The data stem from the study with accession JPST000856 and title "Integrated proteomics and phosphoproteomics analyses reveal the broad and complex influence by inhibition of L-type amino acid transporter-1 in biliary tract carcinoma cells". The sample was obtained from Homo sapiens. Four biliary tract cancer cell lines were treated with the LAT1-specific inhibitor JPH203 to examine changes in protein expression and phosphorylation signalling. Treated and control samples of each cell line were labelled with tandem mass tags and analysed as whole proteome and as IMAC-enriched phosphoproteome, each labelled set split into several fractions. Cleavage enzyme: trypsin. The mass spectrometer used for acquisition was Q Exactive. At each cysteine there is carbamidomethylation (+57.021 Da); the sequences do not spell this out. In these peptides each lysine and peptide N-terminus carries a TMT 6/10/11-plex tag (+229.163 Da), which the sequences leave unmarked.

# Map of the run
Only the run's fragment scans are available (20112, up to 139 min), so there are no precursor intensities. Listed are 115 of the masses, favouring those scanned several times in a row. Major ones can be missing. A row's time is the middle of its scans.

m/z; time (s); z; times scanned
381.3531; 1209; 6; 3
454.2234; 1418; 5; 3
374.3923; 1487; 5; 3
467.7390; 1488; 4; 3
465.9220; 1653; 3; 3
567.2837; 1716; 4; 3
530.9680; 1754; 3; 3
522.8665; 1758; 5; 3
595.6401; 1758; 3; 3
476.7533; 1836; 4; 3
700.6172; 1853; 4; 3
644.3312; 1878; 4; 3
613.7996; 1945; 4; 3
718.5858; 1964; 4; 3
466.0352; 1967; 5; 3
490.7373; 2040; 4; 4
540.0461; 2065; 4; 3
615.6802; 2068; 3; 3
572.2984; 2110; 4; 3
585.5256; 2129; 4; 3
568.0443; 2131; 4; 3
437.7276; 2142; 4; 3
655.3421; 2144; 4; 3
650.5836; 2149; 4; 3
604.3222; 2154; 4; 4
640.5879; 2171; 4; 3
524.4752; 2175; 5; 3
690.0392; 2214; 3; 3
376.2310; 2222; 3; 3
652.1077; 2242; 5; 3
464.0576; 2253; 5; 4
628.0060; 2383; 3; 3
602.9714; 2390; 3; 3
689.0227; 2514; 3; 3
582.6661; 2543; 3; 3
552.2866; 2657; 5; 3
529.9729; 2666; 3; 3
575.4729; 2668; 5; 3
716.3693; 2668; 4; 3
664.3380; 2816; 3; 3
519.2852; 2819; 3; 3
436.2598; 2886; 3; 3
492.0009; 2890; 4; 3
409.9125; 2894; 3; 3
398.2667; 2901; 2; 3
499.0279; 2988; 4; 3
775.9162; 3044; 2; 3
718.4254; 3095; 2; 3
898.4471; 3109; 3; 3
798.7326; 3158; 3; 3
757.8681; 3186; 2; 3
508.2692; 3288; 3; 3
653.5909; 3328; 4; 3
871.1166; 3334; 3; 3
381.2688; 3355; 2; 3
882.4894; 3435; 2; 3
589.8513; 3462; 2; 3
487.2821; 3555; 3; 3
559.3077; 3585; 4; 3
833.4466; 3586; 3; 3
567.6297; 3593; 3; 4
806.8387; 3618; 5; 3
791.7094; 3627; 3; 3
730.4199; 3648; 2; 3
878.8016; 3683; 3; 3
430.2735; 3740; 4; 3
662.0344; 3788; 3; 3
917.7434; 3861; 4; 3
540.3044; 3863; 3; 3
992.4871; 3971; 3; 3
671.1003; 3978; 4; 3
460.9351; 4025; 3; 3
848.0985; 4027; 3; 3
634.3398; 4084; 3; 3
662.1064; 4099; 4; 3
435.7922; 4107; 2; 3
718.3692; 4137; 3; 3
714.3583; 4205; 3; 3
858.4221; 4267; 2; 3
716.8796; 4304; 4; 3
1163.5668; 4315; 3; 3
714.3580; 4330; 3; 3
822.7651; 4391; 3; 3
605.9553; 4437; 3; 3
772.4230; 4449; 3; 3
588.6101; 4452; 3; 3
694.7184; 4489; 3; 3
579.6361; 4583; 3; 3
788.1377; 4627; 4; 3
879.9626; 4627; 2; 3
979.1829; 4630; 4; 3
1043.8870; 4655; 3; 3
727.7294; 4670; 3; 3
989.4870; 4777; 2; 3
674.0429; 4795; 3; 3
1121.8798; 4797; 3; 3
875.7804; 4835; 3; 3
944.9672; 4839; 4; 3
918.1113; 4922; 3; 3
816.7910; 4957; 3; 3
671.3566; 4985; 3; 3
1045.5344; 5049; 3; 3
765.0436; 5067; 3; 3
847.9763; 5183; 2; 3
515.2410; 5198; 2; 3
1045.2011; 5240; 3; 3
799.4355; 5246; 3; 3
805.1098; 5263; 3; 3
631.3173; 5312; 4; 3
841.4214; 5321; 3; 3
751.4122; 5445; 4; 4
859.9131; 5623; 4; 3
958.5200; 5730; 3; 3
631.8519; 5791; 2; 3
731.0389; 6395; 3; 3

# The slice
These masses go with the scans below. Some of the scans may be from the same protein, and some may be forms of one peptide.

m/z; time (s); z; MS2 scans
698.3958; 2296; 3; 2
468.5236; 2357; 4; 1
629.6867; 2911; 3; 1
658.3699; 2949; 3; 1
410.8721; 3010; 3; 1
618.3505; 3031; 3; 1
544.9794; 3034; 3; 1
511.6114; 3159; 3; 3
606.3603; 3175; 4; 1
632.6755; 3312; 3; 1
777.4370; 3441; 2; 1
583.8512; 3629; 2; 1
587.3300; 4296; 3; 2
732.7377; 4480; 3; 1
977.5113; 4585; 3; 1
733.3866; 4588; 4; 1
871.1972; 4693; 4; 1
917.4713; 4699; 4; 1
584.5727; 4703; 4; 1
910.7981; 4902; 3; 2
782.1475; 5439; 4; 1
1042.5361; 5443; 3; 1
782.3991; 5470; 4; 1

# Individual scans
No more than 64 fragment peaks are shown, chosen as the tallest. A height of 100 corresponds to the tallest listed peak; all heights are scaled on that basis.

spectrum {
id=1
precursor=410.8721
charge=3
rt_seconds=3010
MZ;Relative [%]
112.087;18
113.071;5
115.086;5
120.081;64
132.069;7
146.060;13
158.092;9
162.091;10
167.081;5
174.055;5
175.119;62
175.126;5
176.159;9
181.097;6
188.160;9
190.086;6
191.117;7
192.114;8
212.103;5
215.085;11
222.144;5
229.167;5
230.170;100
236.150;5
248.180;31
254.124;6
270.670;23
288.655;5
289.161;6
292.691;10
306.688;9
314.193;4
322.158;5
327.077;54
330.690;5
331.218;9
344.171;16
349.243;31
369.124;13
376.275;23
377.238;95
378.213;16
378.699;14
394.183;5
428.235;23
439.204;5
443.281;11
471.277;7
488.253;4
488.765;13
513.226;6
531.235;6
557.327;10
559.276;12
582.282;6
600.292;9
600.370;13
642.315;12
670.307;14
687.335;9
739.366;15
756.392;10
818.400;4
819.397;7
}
Peptide matches:
  FPT[Phospho]MNRR	99%
Fragment matches:
112.09: immonium R-NH3
120.08: immonium F
158.09: y1-NH3
175.12: y1
230.17: whole tag
288.66: y4^2+
314.19: y2-NH3
331.22: y2
349.24: a1
377.24: b1
378.21: prec-H3PO4^3+
378.70: y6-H3PO4^2+
428.24: y3-NH3
557.33: b3-H3PO4
559.28: y4-NH3
756.39: y6-H3PO4

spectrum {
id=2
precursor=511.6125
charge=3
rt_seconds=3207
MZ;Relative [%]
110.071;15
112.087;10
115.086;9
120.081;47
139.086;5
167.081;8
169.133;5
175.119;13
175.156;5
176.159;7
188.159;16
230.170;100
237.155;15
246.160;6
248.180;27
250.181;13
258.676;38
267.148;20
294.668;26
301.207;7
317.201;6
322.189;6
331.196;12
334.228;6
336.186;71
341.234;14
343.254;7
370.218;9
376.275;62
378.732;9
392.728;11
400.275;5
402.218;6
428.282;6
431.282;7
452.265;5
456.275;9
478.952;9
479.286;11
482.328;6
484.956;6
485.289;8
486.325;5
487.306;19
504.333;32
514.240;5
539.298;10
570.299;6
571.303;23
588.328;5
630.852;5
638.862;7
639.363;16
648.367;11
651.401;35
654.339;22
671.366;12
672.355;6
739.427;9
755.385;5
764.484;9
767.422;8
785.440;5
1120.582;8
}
Peptide matches:
  SRDT[Phospho]IFQK	99%
Fragment matches:
112.09: immonium R-NH3
120.08: immonium F
230.17: whole tag
237.16: b2^2+
294.67: b3^2+
317.20: b1
336.19: b4-H3PO4^2+
376.28: y1
392.73: b5-H3PO4^2+
456.28: b2-NH3
478.95: prec-H3PO4^3+
479.29: prec-H3PO4^3+ iso1
486.33: y2-H2O
487.31: y2-NH3
504.33: y2
571.30: b3-NH3
588.33: b3
651.40: y3
671.37: b4-H3PO4
764.48: y4

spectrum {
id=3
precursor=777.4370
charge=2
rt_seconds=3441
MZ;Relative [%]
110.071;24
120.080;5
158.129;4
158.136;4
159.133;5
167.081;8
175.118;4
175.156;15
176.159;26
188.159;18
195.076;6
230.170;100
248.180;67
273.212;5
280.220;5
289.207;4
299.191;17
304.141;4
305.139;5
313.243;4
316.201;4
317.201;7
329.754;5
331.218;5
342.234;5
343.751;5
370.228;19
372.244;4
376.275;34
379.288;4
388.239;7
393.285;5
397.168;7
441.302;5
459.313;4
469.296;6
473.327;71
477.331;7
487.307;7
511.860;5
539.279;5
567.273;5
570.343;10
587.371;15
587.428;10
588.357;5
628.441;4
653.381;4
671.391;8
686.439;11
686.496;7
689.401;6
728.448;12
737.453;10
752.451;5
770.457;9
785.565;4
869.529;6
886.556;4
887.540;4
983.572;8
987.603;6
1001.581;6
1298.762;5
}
Peptide matches:
  S[Phospho]AVTTVVNPK	98%
Fragment matches:
230.17: whole tag
370.23: b2-H3PO4
376.28: y1
397.17: b1
469.30: b3-H3PO4
473.33: y2
539.28: a3
567.27: b3
570.34: b4-H3PO4
587.37: y3
671.39: b5-H3PO4
686.44: y4
728.45: prec-H3PO4^2+
770.46: b6-H3PO4
869.53: b7-H3PO4
886.56: y6
983.57: b8-H3PO4
987.60: y7

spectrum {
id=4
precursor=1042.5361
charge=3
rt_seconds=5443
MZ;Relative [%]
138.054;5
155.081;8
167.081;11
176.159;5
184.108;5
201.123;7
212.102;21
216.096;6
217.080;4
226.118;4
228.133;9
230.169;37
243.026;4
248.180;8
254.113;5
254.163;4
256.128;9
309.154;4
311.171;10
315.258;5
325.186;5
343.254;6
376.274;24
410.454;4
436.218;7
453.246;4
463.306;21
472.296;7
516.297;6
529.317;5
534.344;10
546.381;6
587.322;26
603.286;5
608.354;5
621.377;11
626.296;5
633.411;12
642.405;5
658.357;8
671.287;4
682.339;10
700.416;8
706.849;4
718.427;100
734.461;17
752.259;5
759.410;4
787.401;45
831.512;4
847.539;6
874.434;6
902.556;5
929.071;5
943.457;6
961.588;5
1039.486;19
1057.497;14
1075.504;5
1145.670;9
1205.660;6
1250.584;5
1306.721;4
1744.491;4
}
Peptide matches:
  LEDAESSNPNLQS[Phospho]LLSTDALPSASK	60%
  LEDAESS[Phospho]NPNLQSLLSTDALPSASK	30%
  LEDAESSNPNLQSLLS[Phospho]TDALPSASK	5%
These differ only in where the modification sits.
Fragment matches for the first candidate:
184.11: NP-CO internal
201.12: LS internal
212.10: NP internal
217.08: ES internal
228.13: NL internal
230.17: whole tag
256.13: PSA internal
315.26: a1
325.19: PNL internal
343.25: b1
376.27: y1
453.25: PNLQ internal
463.31: y2
472.30: b2
534.34: y3
587.32: b3
621.38: y4
658.36: b4
700.42: y5-H2O
718.43: y5
759.41: a5
787.40: b5
831.51: y6
874.43: b6
902.56: y7
943.46: b7-H2O
1057.50: b8-H2O
1075.50: b8
1205.66: y10

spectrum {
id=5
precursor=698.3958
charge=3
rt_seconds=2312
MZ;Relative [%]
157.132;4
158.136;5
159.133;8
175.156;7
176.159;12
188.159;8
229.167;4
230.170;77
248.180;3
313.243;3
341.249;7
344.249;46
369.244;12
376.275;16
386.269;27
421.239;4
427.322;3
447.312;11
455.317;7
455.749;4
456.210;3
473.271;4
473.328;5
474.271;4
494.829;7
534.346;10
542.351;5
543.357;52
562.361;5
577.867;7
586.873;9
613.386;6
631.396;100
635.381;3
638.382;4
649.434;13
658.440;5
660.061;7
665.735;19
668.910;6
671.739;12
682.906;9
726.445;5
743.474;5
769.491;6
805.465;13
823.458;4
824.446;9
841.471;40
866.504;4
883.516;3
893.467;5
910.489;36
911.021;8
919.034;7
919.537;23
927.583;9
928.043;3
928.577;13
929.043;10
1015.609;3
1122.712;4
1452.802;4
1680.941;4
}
Peptide matches:
  RPATADS[Phospho]PKPSAK	99%
Fragment matches:
230.17: whole tag
376.28: y1
386.27: b1
421.24: b6^2+
427.32: PK-CO internal
447.31: y2
455.32: PK internal
455.75: b7-H3PO4^2+
456.21: PATAD internal
494.83: y5^2+
534.35: y3
542.35: KPS internal
543.36: y6^2+
577.87: y7-H3PO4^2+
613.39: y4-H2O
631.40: y4
635.38: y8-H3PO4^2+
638.38: b4-NH3
665.74: prec-H3PO4^3+
682.91: b9-H3PO4^2+
726.45: b5
805.47: y12-H3PO4^2+
823.46: b6-H2O
824.45: b6-NH3
841.47: b6
910.49: b7-H3PO4

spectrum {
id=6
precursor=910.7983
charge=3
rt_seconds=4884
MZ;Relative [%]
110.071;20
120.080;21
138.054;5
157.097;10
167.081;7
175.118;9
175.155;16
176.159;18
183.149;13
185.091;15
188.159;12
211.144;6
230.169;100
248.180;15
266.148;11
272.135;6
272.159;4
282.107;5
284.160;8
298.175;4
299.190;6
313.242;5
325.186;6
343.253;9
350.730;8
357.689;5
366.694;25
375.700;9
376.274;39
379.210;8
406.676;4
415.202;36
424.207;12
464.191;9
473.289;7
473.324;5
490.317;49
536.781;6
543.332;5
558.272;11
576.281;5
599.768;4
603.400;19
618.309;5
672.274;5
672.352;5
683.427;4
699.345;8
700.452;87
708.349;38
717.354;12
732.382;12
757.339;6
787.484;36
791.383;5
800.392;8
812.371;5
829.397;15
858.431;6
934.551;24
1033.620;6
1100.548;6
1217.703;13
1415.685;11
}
Peptide matches:
  SGSDRN[Deamidated]S[Phospho]AILSDPSVFSPLNK	90%
Fragment matches:
120.08: immonium F
157.10: PS-CO internal
167.08: PS-H2O internal
183.15: PL-CO internal
185.09: PS internal
211.14: PL internal
230.17: whole tag
266.15: PSV-H2O internal
272.14: DR internal
284.16: PSV internal
298.18: SPL internal
325.19: PLN internal
350.73: y4^2+
357.69: b5-H2O^2+
366.69: b5^2+
376.27: y1
415.20: b6-H2O^2+
424.21: b6^2+
473.29: y2-NH3
490.32: y2
558.27: b4-H2O
576.28: b4
599.77: b9^2+
603.40: y3
683.43: y4-NH3
700.45: y4
708.35: b12-H3PO4^2+
732.38: b5
757.34: b12^2+
787.48: y5
800.39: b14-H3PO4^2+
829.40: b6-H2O
934.55: y6
1033.62: y7
1100.55: b9-H3PO4
1217.70: y9
1415.69: b12-H3PO4

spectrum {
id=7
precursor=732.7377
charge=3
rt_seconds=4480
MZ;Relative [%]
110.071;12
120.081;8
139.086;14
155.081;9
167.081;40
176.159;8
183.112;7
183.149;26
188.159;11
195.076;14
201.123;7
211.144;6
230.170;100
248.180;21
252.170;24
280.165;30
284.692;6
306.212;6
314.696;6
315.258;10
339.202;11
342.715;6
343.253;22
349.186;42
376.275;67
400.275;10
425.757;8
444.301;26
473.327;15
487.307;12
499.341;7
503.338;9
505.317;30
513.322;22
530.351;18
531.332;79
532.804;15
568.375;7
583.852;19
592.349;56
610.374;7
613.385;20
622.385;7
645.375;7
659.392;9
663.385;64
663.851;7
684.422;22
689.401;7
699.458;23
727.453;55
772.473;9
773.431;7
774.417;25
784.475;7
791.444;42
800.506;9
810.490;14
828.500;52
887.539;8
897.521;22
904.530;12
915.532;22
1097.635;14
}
Peptide matches:
  LTSPVTSIS[Phospho]PIQASEK	99%
Fragment matches:
183.11: VT-H2O internal
183.15: PI-CO internal
201.12: VT internal
211.14: PI internal
230.17: whole tag
315.26: a1
339.20: PIQ internal
343.25: b1
376.28: y1
444.30: b2
487.31: y2-H2O
503.34: a3
505.32: y2
513.32: b3-H2O
531.33: b3
592.35: y3
610.37: b4-H2O
645.38: y4-H2O
663.39: y4
699.46: a5
727.45: b5
773.43: y5-H2O
774.42: y5-NH3
791.44: y5
800.51: a6
810.49: b6-H2O
828.50: b6
887.54: a7
897.52: b7-H2O
904.53: y6
915.53: b7
1097.64: b9-H3PO4

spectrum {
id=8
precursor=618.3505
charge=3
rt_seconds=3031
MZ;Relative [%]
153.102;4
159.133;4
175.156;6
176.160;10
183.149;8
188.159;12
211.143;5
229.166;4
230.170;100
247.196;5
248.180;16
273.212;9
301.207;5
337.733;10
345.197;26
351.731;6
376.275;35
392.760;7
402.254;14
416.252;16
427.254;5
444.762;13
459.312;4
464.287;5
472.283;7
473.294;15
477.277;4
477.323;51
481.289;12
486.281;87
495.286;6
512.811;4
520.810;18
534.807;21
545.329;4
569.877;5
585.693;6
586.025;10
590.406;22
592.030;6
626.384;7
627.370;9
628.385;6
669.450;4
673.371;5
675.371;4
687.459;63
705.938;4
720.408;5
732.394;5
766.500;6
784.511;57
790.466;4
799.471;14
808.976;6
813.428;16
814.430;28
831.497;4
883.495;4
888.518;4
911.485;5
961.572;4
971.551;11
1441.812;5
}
Peptide matches:
  DKEGT[Phospho]PPLTK	99%
Fragment matches:
183.15: PL-CO internal
211.14: PL internal
230.17: whole tag
345.20: b1
351.73: b2^2+
376.28: y1
392.76: y5^2+
416.25: b3^2+
444.76: b4^2+
459.31: y2-H2O
477.32: y2
486.28: b5-H3PO4^2+
534.81: b6-H3PO4^2+
585.69: prec-H3PO4^3+
586.03: prec-H3PO4^3+ iso1
590.41: y3
669.45: y4-H2O
687.46: y4
705.94: y9-H3PO4^2+
766.50: y5-H2O
784.51: y5
831.50: b3
888.52: b4
971.55: b5-H3PO4

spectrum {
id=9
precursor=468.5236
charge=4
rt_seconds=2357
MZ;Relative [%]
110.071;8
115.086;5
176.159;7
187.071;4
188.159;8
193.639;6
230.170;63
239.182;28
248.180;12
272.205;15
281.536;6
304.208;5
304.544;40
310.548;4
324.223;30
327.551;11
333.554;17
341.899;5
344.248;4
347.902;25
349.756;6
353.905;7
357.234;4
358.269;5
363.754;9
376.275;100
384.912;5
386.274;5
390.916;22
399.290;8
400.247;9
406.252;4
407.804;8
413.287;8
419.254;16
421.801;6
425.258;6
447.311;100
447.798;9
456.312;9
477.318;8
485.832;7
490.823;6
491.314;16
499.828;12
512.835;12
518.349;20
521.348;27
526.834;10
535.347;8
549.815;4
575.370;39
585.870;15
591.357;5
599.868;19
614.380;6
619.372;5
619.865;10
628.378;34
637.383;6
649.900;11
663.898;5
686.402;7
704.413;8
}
Peptide matches:
  RKVS[Phospho]SAEGAAK	90%
  RKVSS[Phospho]AEGAAK	10%
These differ only in where the modification sits.
Fragment matches for the first candidate:
187.07: EG internal
193.64: b1^2+
230.17: whole tag
281.54: b3^3+
363.75: b2-NH3^2+
376.28: y1
386.27: b1
413.29: b3-NH3^2+
421.80: b3^2+
447.31: y2
456.31: b4-H3PO4^2+
499.83: b5-H3PO4^2+
518.35: y3
535.35: b6-H3PO4^2+
575.37: y4
599.87: b7-H3PO4^2+
628.38: b8-H3PO4^2+
663.90: b9-H3PO4^2+
686.40: y5-H2O
704.41: y5

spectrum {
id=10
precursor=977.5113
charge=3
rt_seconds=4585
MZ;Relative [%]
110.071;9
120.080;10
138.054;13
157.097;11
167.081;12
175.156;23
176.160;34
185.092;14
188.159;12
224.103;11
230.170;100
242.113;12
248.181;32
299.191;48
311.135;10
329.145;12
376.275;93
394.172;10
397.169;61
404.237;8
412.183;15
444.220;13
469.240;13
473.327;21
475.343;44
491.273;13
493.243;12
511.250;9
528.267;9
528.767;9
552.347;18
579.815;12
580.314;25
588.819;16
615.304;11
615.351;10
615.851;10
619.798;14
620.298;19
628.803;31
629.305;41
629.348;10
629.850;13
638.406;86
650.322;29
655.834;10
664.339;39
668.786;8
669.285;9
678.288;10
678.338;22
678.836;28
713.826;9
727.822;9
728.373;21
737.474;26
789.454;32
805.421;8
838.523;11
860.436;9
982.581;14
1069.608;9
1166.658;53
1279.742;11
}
Peptide matches:
  S[Phospho]PRPAS[Phospho]PASNVVVLPSGSTVYVK	98%
Fragment matches:
224.10: PSG-H2O internal
230.17: whole tag
242.11: PSG internal
329.15: PSGS internal
376.28: y1
397.17: b1
444.22: b6-H3PO4^2+
469.24: PASNV internal
475.34: y2
528.27: b8-H3PO4^2+
528.77: b8-H3PO4^2+ iso1
552.35: b3-H3PO4
628.80: b10-H3PO4^2+
629.31: b10-H3PO4^2+ iso1
638.41: y3
650.32: b3
668.79: b10-H2O^2+
669.29: b10-H2O^2+ iso1
678.34: b11-H3PO4^2+
678.84: b11-H3PO4^2+ iso1
737.47: y4
838.52: y5
982.58: y7
1069.61: y8
1166.66: y9
1279.74: y10

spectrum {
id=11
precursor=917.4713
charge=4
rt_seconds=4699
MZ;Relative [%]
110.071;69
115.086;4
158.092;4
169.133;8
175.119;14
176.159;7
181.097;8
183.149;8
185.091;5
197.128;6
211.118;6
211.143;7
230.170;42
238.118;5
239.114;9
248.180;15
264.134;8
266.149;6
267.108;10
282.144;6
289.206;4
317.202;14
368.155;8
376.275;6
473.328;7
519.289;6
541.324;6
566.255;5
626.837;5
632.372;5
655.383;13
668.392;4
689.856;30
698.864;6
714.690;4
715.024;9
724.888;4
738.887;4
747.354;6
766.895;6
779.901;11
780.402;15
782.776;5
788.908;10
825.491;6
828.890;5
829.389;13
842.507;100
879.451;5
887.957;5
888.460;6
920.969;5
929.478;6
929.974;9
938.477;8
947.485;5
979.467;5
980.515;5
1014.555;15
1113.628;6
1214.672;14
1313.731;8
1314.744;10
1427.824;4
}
Peptide matches:
  SPGCRPLPSAGS[Phospho]PTPTTHEIVTVGDPLLSSGLR selected as M+1	70%
  SPGCRPLPSAGSPT[Phospho]PTTHEIVTVGDPLLSSGLR selected as M+1	15%
These differ only in where the modification sits.
Fragment matches for the first candidate:
110.07: immonium H
158.09: y1-NH3
175.12: y1
183.15: PL-CO internal
185.09: PS internal
211.12: TH-CO internal
211.14: PL internal
230.17: whole tag
239.11: TH internal
267.11: HE internal
289.21: a1
317.20: b1
368.16: THE internal
519.29: y5
566.26: PTTHE internal
626.84: b10^2+
632.37: y6
689.86: b12-H3PO4^2+
747.35: b19^3+
788.91: b14-H3PO4^2+
828.89: b14-H2O^2+
829.39: b14-NH3^2+
842.51: y8
887.96: b16-H3PO4^2+
888.46: b16-H3PO4^2+ iso1
938.48: b17-H3PO4^2+
980.52: b7-NH3
1014.56: y10
1113.63: y11
1214.67: y12
1313.73: y13
1314.74: y13 iso1

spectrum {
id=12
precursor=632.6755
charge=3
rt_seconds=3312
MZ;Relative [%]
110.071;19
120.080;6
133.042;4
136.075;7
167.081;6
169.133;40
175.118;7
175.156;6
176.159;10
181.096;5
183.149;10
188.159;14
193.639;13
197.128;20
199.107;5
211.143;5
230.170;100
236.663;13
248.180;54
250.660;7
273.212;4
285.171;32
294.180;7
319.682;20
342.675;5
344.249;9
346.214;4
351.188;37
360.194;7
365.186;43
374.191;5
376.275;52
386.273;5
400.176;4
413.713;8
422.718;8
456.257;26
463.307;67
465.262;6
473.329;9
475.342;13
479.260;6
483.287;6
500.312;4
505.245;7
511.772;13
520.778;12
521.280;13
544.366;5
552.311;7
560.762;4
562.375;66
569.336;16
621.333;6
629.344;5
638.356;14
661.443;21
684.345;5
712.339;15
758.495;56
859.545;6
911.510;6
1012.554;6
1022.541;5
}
Peptide matches:
  RNS[Phospho]CPLTPVVSK	95%
Fragment matches:
133.04: immonium C(cam)
169.13: PV-CO internal
181.10: TP-H2O internal
183.15: PL-CO internal
193.64: b1^2+
197.13: PV internal
199.11: TP internal
211.14: PL internal
230.17: whole tag
250.66: b2^2+
285.17: b3-H3PO4^2+
365.19: b4-H3PO4^2+
376.28: y1
386.27: b1
413.71: b5-H3PO4^2+
463.31: y2
483.29: b2-NH3
500.31: b2
520.78: b7-H3PO4^2+
521.28: b7-H3PO4^2+ iso1
544.37: y3-H2O
560.76: b7-H2O^2+
562.38: y3
569.34: b3-H3PO4
661.44: y4
758.50: y5
859.55: y6

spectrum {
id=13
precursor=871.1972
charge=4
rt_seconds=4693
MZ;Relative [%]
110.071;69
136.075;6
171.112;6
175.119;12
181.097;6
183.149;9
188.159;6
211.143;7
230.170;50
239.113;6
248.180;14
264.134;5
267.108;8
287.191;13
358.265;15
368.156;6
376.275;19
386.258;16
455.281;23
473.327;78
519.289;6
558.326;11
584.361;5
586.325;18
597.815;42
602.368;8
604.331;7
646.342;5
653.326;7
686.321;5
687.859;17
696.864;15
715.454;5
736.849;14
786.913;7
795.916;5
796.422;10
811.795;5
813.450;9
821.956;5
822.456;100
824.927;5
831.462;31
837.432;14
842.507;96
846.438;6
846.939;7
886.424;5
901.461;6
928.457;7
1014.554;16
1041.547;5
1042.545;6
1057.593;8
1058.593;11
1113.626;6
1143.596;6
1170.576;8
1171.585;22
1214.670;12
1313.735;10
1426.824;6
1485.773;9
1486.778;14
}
Peptide matches:
  GCRPLPSAGS[Phospho]PTPTTHEIVTVGDPLLSSGLR	80%
  GCRPLPS[Phospho]AGSPTPTTHEIVTVGDPLLSSGLR	20%
These differ only in where the modification sits.
Fragment matches for the first candidate:
110.07: immonium H
175.12: y1
230.17: whole tag
287.19: b1
368.16: THE internal
519.29: y5
597.82: b10-H3PO4^2+
646.34: b11-H3PO4^2+
686.32: b11-H2O^2+
696.86: b12-H3PO4^2+
736.85: b12-H2O^2+
795.92: b14-H3PO4^2+
796.42: b5-NH3
813.45: b5
842.51: y8
846.44: b15-H3PO4^2+
846.94: b15-H3PO4^2+ iso1
886.42: b15-H2O^2+
1014.55: y10
1113.63: y11
1170.58: y22-NH3^2+
1214.67: y12
1313.74: y13
1426.82: y14

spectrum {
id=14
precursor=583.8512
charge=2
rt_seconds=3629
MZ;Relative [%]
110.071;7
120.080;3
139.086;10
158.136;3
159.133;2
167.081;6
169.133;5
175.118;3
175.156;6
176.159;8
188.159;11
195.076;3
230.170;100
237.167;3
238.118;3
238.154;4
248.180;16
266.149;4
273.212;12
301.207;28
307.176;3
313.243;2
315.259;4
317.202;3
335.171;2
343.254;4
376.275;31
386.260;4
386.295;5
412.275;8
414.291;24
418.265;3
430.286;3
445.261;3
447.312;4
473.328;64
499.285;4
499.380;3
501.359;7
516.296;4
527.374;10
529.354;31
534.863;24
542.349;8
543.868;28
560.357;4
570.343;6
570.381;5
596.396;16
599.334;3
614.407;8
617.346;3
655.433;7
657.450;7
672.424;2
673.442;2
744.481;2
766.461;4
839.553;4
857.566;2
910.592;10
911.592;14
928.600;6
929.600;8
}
Peptide matches:
  LLT[Phospho]VVRR selected as M+1	30%
Fragment matches:
175.12: y1
230.17: whole tag
315.26: a1
343.25: b1
412.28: y3-H2O
430.29: y3
447.31: b6-H3PO4^2+
529.35: y4

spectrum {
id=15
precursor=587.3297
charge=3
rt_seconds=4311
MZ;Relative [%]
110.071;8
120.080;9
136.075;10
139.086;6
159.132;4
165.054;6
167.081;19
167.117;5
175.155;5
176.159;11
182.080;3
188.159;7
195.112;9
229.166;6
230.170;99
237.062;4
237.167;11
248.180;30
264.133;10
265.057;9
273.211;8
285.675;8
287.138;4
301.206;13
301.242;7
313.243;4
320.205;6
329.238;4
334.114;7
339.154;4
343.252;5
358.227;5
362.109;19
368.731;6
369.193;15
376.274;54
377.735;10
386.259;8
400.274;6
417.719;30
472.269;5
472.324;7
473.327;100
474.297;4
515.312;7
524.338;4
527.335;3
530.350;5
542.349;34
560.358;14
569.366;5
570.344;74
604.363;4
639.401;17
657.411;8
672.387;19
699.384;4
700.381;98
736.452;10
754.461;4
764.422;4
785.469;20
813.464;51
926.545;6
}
Peptide matches:
  AGGGDLLLPPS[Phospho]PK	99%
Fragment matches:
167.12: PP-CO internal
195.11: PP internal
230.17: whole tag
237.06: PS[Phospho]-CO internal
237.17: y2^2+
265.06: PS[Phospho] internal
273.21: a1
301.21: b1
320.21: y4-H3PO4^2+
358.23: b2
362.11: PPS[Phospho] internal
368.73: y5-H3PO4^2+
369.19: y4^2+
376.27: y1
417.72: y5^2+
472.27: b4
473.33: y2
542.35: y3-H3PO4
639.40: y4-H3PO4
672.39: a6
700.38: b6
736.45: y5-H3PO4
785.47: a7
813.46: b7
926.55: b8

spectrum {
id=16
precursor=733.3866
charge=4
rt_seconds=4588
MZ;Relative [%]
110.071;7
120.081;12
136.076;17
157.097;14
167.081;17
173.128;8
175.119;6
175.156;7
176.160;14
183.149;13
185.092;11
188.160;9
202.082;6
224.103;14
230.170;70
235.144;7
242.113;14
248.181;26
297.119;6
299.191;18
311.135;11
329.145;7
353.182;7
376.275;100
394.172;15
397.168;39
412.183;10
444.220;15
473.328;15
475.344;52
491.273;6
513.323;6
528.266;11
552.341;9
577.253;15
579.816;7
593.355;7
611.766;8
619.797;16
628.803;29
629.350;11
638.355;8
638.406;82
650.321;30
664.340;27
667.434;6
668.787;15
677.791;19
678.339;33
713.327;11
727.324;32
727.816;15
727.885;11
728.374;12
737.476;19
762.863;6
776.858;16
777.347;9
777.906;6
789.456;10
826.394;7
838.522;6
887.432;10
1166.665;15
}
The same neutral mass as scan 10, in a different charge state and at about the same time. Recurring here: scan 10's b1, b3, y1, y2, y3, y4, y5 and y9.
Peptide matches:
  S[Phospho]PRPAS[Phospho]PASNVVVLPSGSTVYVK	99%
Fragment matches:
136.08: immonium Y
157.10: PS-CO internal
167.08: PS-H2O internal
185.09: PS internal
202.08: SN internal
224.10: PSG-H2O internal
230.17: whole tag
242.11: PSG internal
329.15: PSGS internal
376.28: y1
397.17: b1
444.22: b6-H3PO4^2+
475.34: y2
528.27: b8-H3PO4^2+
552.34: b3-H3PO4
577.25: b8^2+
611.77: b9-H2O^2+
628.80: b10-H3PO4^2+
638.41: y3
650.32: b3
668.79: b10-H2O^2+
677.79: b10^2+
678.34: b11-H3PO4^2+
727.32: b11^2+
737.48: y4
776.86: b12^2+
826.39: b13^2+
838.52: y5
887.43: b6-H3PO4
1166.67: y9

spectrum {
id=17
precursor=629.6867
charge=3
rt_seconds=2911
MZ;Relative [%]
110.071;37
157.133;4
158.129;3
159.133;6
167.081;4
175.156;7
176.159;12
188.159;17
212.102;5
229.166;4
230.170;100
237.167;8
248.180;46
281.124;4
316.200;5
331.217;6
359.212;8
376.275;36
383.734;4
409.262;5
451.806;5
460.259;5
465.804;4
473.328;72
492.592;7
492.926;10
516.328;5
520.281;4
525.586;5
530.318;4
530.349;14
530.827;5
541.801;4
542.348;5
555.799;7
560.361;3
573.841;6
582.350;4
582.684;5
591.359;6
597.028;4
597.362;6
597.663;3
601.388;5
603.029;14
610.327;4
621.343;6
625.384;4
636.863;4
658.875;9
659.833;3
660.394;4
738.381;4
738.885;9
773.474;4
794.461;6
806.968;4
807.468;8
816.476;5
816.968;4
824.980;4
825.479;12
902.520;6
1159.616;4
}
Peptide matches:
  ETKLEST[Phospho]SPK	45%
  ETKLESTS[Phospho]PK	35%
  ETKLES[Phospho]TSPK	15%
These differ only in where the modification sits.
Fragment matches for the first candidate:
230.17: whole tag
237.17: y2^2+
331.22: a1
359.21: b1
376.28: y1
409.26: b3^2+
460.26: b2
465.80: b4^2+
473.33: y2
542.35: y3-H2O
560.36: y3
573.84: b6^2+
597.03: prec-H3PO4^3+
597.36: prec-H3PO4^3+ iso1
658.88: b8-H3PO4^2+

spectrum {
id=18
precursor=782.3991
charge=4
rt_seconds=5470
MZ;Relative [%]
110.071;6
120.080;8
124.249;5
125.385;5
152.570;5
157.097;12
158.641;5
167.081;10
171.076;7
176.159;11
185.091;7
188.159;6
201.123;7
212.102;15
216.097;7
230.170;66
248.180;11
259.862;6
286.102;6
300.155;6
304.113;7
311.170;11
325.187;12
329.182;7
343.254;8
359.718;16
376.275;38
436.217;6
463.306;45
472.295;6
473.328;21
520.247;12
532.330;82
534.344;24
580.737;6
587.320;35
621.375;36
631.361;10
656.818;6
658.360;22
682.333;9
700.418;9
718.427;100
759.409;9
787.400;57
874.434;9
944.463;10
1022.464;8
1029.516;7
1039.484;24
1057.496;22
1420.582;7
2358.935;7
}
Peptide matches:
  LEDAESS[Phospho]NPNLQSLLSTDALPSASK selected as M+1	70%
  LEDAESS[Phospho]NPN[Deamidated]LQSLLSTDALPSASK	5%
  LEDAESSNPNLQS[Phospho]LLSTDALPSASK selected as M+1	5%
  LEDAESSNPNLQSLLS[Phospho]TDALPSASK selected as M+1	5%
Fragment matches for the first candidate:
157.10: PS-CO internal
167.08: PS-H2O internal
185.09: PS internal
201.12: SL internal
212.10: NP internal
216.10: QS internal
230.17: whole tag
286.10: STD-H2O internal
300.16: DAL internal
304.11: STD internal
311.17: LQS-H2O internal
325.19: PNL internal
329.18: LQS internal
343.25: b1
359.72: y5^2+
376.28: y1
463.31: y2
472.30: b2
534.34: y3
587.32: b3
621.38: y4
658.36: b4
700.42: y5-H2O
718.43: y5
759.41: a5
787.40: b5
874.43: b6
1057.50: b8-H3PO4

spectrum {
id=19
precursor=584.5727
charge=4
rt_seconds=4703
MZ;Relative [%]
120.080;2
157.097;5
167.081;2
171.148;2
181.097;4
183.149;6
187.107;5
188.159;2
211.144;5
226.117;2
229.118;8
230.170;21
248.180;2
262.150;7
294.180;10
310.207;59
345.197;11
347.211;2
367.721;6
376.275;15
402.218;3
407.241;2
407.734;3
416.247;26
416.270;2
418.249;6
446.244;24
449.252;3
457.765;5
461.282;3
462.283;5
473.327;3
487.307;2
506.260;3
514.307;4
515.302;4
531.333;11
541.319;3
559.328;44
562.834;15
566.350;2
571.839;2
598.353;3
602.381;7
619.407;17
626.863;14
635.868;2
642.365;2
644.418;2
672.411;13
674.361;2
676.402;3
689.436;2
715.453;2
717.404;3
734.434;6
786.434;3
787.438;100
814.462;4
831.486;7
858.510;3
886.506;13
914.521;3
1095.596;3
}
Peptide matches:
  DTIIDVVGAPLT[Phospho]PN[Deamidated]SRK	90%
Fragment matches:
157.10: VG internal
183.15: PL-CO internal
211.14: PL internal
226.12: GAP internal
229.12: ID internal
230.17: whole tag
310.21: y3^2+
345.20: b1
367.72: y4^2+
376.28: y1
407.24: y5-H2O^2+
407.73: y5-NH3^2+
416.25: y5^2+
418.25: a2
446.24: b2
457.77: y6-H3PO4^2+
514.31: y7-H3PO4^2+
531.33: a3
541.32: b3-H2O
559.33: b3
562.83: y8-H3PO4^2+
598.35: y9-H3PO4^2+
602.38: y3-NH3
619.41: y3
626.86: y10-H3PO4^2+
644.42: a4
672.41: b4
676.40: y11-H3PO4^2+
717.40: y4-NH3
734.43: y4
787.44: b5
814.46: y5-NH3
831.49: y5
858.51: a6
886.51: b6
914.52: y6-H3PO4

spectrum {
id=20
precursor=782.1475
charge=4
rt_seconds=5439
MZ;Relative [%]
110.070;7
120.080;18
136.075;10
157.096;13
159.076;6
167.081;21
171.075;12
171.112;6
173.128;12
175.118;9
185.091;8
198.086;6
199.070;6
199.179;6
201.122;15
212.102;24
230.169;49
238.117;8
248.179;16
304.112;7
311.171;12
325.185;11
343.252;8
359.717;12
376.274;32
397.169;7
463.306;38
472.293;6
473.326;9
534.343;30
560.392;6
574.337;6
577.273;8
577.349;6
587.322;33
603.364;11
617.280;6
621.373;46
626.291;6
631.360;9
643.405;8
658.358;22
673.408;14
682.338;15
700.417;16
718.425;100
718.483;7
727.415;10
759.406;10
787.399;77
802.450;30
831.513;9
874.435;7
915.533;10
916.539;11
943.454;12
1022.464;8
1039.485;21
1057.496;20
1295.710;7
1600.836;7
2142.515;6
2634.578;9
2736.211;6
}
Peptide matches:
  LEDAESS[Phospho]NPNLQSLLSTDALPSASK	65%
  LEDAESSNPNLQS[Phospho]LLSTDALPSASK	10%
  LEDAESSNPNLQSLLS[Phospho]TDALPSASK	10%
  LEDAESSNPNLQSLLST[Phospho]DALPSASK	5%
These differ only in where the modification sits.
Fragment matches for the first candidate:
157.10: PS-CO internal
159.08: SA internal
167.08: PS-H2O internal
173.13: SL-CO internal
185.09: PS internal
201.12: SL internal
212.10: NP internal
230.17: whole tag
304.11: STD internal
325.19: PNL internal
343.25: b1
359.72: y5^2+
376.27: y1
463.31: y2
472.29: b2
534.34: y3
587.32: b3
603.36: y4-H2O
621.37: y4
658.36: b4
700.42: y5-H2O
718.43: y5
759.41: a5
787.40: b5
831.51: y6
874.44: b6
943.45: b7-H3PO4
1057.50: b8-H3PO4

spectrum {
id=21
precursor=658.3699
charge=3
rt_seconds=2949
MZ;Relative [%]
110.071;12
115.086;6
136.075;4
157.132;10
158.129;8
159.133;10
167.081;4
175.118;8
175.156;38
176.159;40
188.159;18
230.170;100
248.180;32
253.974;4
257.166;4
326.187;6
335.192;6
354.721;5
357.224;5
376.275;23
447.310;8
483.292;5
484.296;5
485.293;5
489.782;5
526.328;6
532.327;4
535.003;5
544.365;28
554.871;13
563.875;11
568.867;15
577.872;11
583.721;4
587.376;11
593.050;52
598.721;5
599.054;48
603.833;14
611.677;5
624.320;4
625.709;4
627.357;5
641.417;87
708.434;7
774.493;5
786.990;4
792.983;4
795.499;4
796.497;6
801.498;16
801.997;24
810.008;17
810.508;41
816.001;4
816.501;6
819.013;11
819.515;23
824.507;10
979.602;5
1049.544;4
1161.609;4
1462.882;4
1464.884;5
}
Peptide matches:
  S[Phospho]ARLS[Phospho]AKPPAK	99%
Fragment matches:
230.17: whole tag
376.28: y1
447.31: y2
526.33: b3-H3PO4
544.37: y3
625.71: prec-H3PO4^3+
641.42: y4

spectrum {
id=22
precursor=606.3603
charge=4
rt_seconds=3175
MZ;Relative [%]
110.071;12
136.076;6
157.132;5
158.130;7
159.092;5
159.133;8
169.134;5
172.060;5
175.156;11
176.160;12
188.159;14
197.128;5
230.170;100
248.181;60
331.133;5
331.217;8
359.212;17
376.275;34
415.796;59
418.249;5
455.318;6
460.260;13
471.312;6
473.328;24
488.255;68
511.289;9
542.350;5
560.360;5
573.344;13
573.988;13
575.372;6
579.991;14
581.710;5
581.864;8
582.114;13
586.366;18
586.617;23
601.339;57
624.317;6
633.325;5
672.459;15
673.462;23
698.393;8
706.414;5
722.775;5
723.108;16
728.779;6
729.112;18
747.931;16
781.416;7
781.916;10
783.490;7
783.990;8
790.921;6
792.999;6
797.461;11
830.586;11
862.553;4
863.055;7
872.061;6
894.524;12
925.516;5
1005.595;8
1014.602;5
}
Peptide matches:
  EEIPVQEKT[Phospho]PKK	98%
Fragment matches:
230.17: whole tag
331.22: a1
359.21: b1
376.28: y1
415.80: y3^2+
460.26: a2
488.26: b2
573.34: a3
581.86: prec-H3PO4^4+
582.11: prec-H3PO4^4+ iso1
601.34: b3
698.39: b4
706.41: b8^2+
747.93: b9-H3PO4^2+
797.46: b5
830.59: y3
862.55: y9-H3PO4^2+
863.06: y9-H3PO4^2+ iso1
925.52: b6

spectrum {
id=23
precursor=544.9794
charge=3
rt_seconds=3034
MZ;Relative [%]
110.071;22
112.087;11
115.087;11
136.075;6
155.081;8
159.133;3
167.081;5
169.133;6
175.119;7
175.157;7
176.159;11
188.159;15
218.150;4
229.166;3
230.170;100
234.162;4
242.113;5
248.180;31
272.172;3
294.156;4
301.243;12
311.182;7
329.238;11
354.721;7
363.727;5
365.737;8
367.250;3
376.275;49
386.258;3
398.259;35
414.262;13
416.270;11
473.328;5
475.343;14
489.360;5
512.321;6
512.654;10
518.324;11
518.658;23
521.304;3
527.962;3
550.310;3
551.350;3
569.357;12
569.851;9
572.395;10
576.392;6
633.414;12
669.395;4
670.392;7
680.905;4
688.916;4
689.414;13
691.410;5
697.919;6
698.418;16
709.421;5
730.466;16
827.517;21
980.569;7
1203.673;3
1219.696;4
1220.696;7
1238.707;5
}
Peptide matches:
  VS[Phospho]PGRPPGSIK	99%
Fragment matches:
112.09: immonium R-NH3
230.17: whole tag
242.11: PGS internal
301.24: a1
311.18: PGR internal
329.24: b1
354.72: b5-H3PO4^2+
365.74: y5^2+
376.28: y1
398.26: b2-H3PO4
414.26: y6^2+
489.36: y2
512.32: prec-H3PO4^3+
512.65: prec-H3PO4^3+ iso1
576.39: y3
633.41: y4
730.47: y5
827.52: y6

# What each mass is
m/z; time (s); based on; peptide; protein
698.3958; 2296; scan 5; RPATADS[Phospho]PKPSAK; MLLT1
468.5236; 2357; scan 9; RKVS[Phospho]SAEGAAK (site uncertain); HMGN1
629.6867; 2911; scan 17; ETKLEST[Phospho]SPK (site uncertain); MLLT1
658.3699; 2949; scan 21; S[Phospho]ARLS[Phospho]AKPPAK; HMGN1
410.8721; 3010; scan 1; FPT[Phospho]MNRR; PRKCD
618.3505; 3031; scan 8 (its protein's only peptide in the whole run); DKEGT[Phospho]PPLTK; KMT2A (rests on one peptide)
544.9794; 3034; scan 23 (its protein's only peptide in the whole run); VS[Phospho]PGRPPGSIK; C5orf24 (rests on one peptide)
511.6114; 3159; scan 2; SRDT[Phospho]IFQK; PRKCD
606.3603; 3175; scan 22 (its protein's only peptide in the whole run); EEIPVQEKT[Phospho]PKK; RAD51AP1 (rests on one peptide)
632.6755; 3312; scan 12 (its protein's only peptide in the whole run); RNS[Phospho]CPLTPVVSK; MRM1 (rests on one peptide)
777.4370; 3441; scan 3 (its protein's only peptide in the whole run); S[Phospho]AVTTVVNPK; ITGB1 (rests on one peptide)
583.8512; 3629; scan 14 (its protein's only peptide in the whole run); LLT[Phospho]VVRR selected as M+1 (only a guess); WDFY3, if the peptide is right (rests on one peptide)
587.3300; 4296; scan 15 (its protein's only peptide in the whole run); AGGGDLLLPPS[Phospho]PK; ARFGEF3 (rests on one peptide)
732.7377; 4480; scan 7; LTSPVTSIS[Phospho]PIQASEK; EMSY
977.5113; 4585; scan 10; S[Phospho]PRPAS[Phospho]PASNVVVLPSGSTVYVK; EMSY
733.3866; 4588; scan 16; S[Phospho]PRPAS[Phospho]PASNVVVLPSGSTVYVK; EMSY
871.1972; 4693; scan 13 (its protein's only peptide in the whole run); GCRPLPSAGS[Phospho]PTPTTHEIVTVGDPLLSSGLR (site uncertain); KMT2A (rests on one peptide)
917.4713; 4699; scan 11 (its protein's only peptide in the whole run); SPGCRPLPSAGS[Phospho]PTPTTHEIVTVGDPLLSSGLR selected as M+1 (site uncertain); KMT2A (rests on one peptide)
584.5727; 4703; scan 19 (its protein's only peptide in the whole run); DTIIDVVGAPLT[Phospho]PN[Deamidated]SRK; DMAP1 (rests on one peptide)
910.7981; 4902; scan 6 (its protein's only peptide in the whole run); SGSDRN[Deamidated]S[Phospho]AILSDPSVFSPLNK; KMT2A (rests on one peptide)
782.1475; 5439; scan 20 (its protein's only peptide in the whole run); LEDAESS[Phospho]NPNLQSLLSTDALPSASK (site uncertain); ASF1A (rests on one peptide)
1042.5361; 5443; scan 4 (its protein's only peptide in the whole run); LEDAESSNPNLQS[Phospho]LLSTDALPSASK (site uncertain); ASF1A (rests on one peptide)
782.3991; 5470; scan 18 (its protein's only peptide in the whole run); LEDAESS[Phospho]NPNLQSLLSTDALPSASK selected as M+1 (modification uncertain); ASF1A (rests on one peptide)

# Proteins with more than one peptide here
- Scans 1 and 2: 2 peptides of Protein kinase C delta type (PRKCD, Q05655). These scans cover residues 139-145 and 215-222 of its 676 residues.
- Scans 5 and 17: 2 peptides of Protein ENL (MLLT1, Q03111). These scans cover residues 260-269 and 286-298 of its 559 residues.
- Scans 6, 8, 11 and 13: 4 peptides of Histone-lysine N-methyltransferase 2A (KMT2A, Q03164). These scans cover residues 181-201, 333-342 and 2156-2188 of its 3969 residues.
- Scans 7, 10 and 16: 2 peptides of BRCA2-interacting transcriptional repressor EMSY (EMSY, Q7Z589). These scans cover residues 168-190 and 1128-1143 of its 1322 residues.
- Scans 9 and 21: 2 peptides of Non-histone chromosomal protein HMG-14 (HMGN1, P05114). These scans cover residues 4-14 and 21-31 of its 100 residues.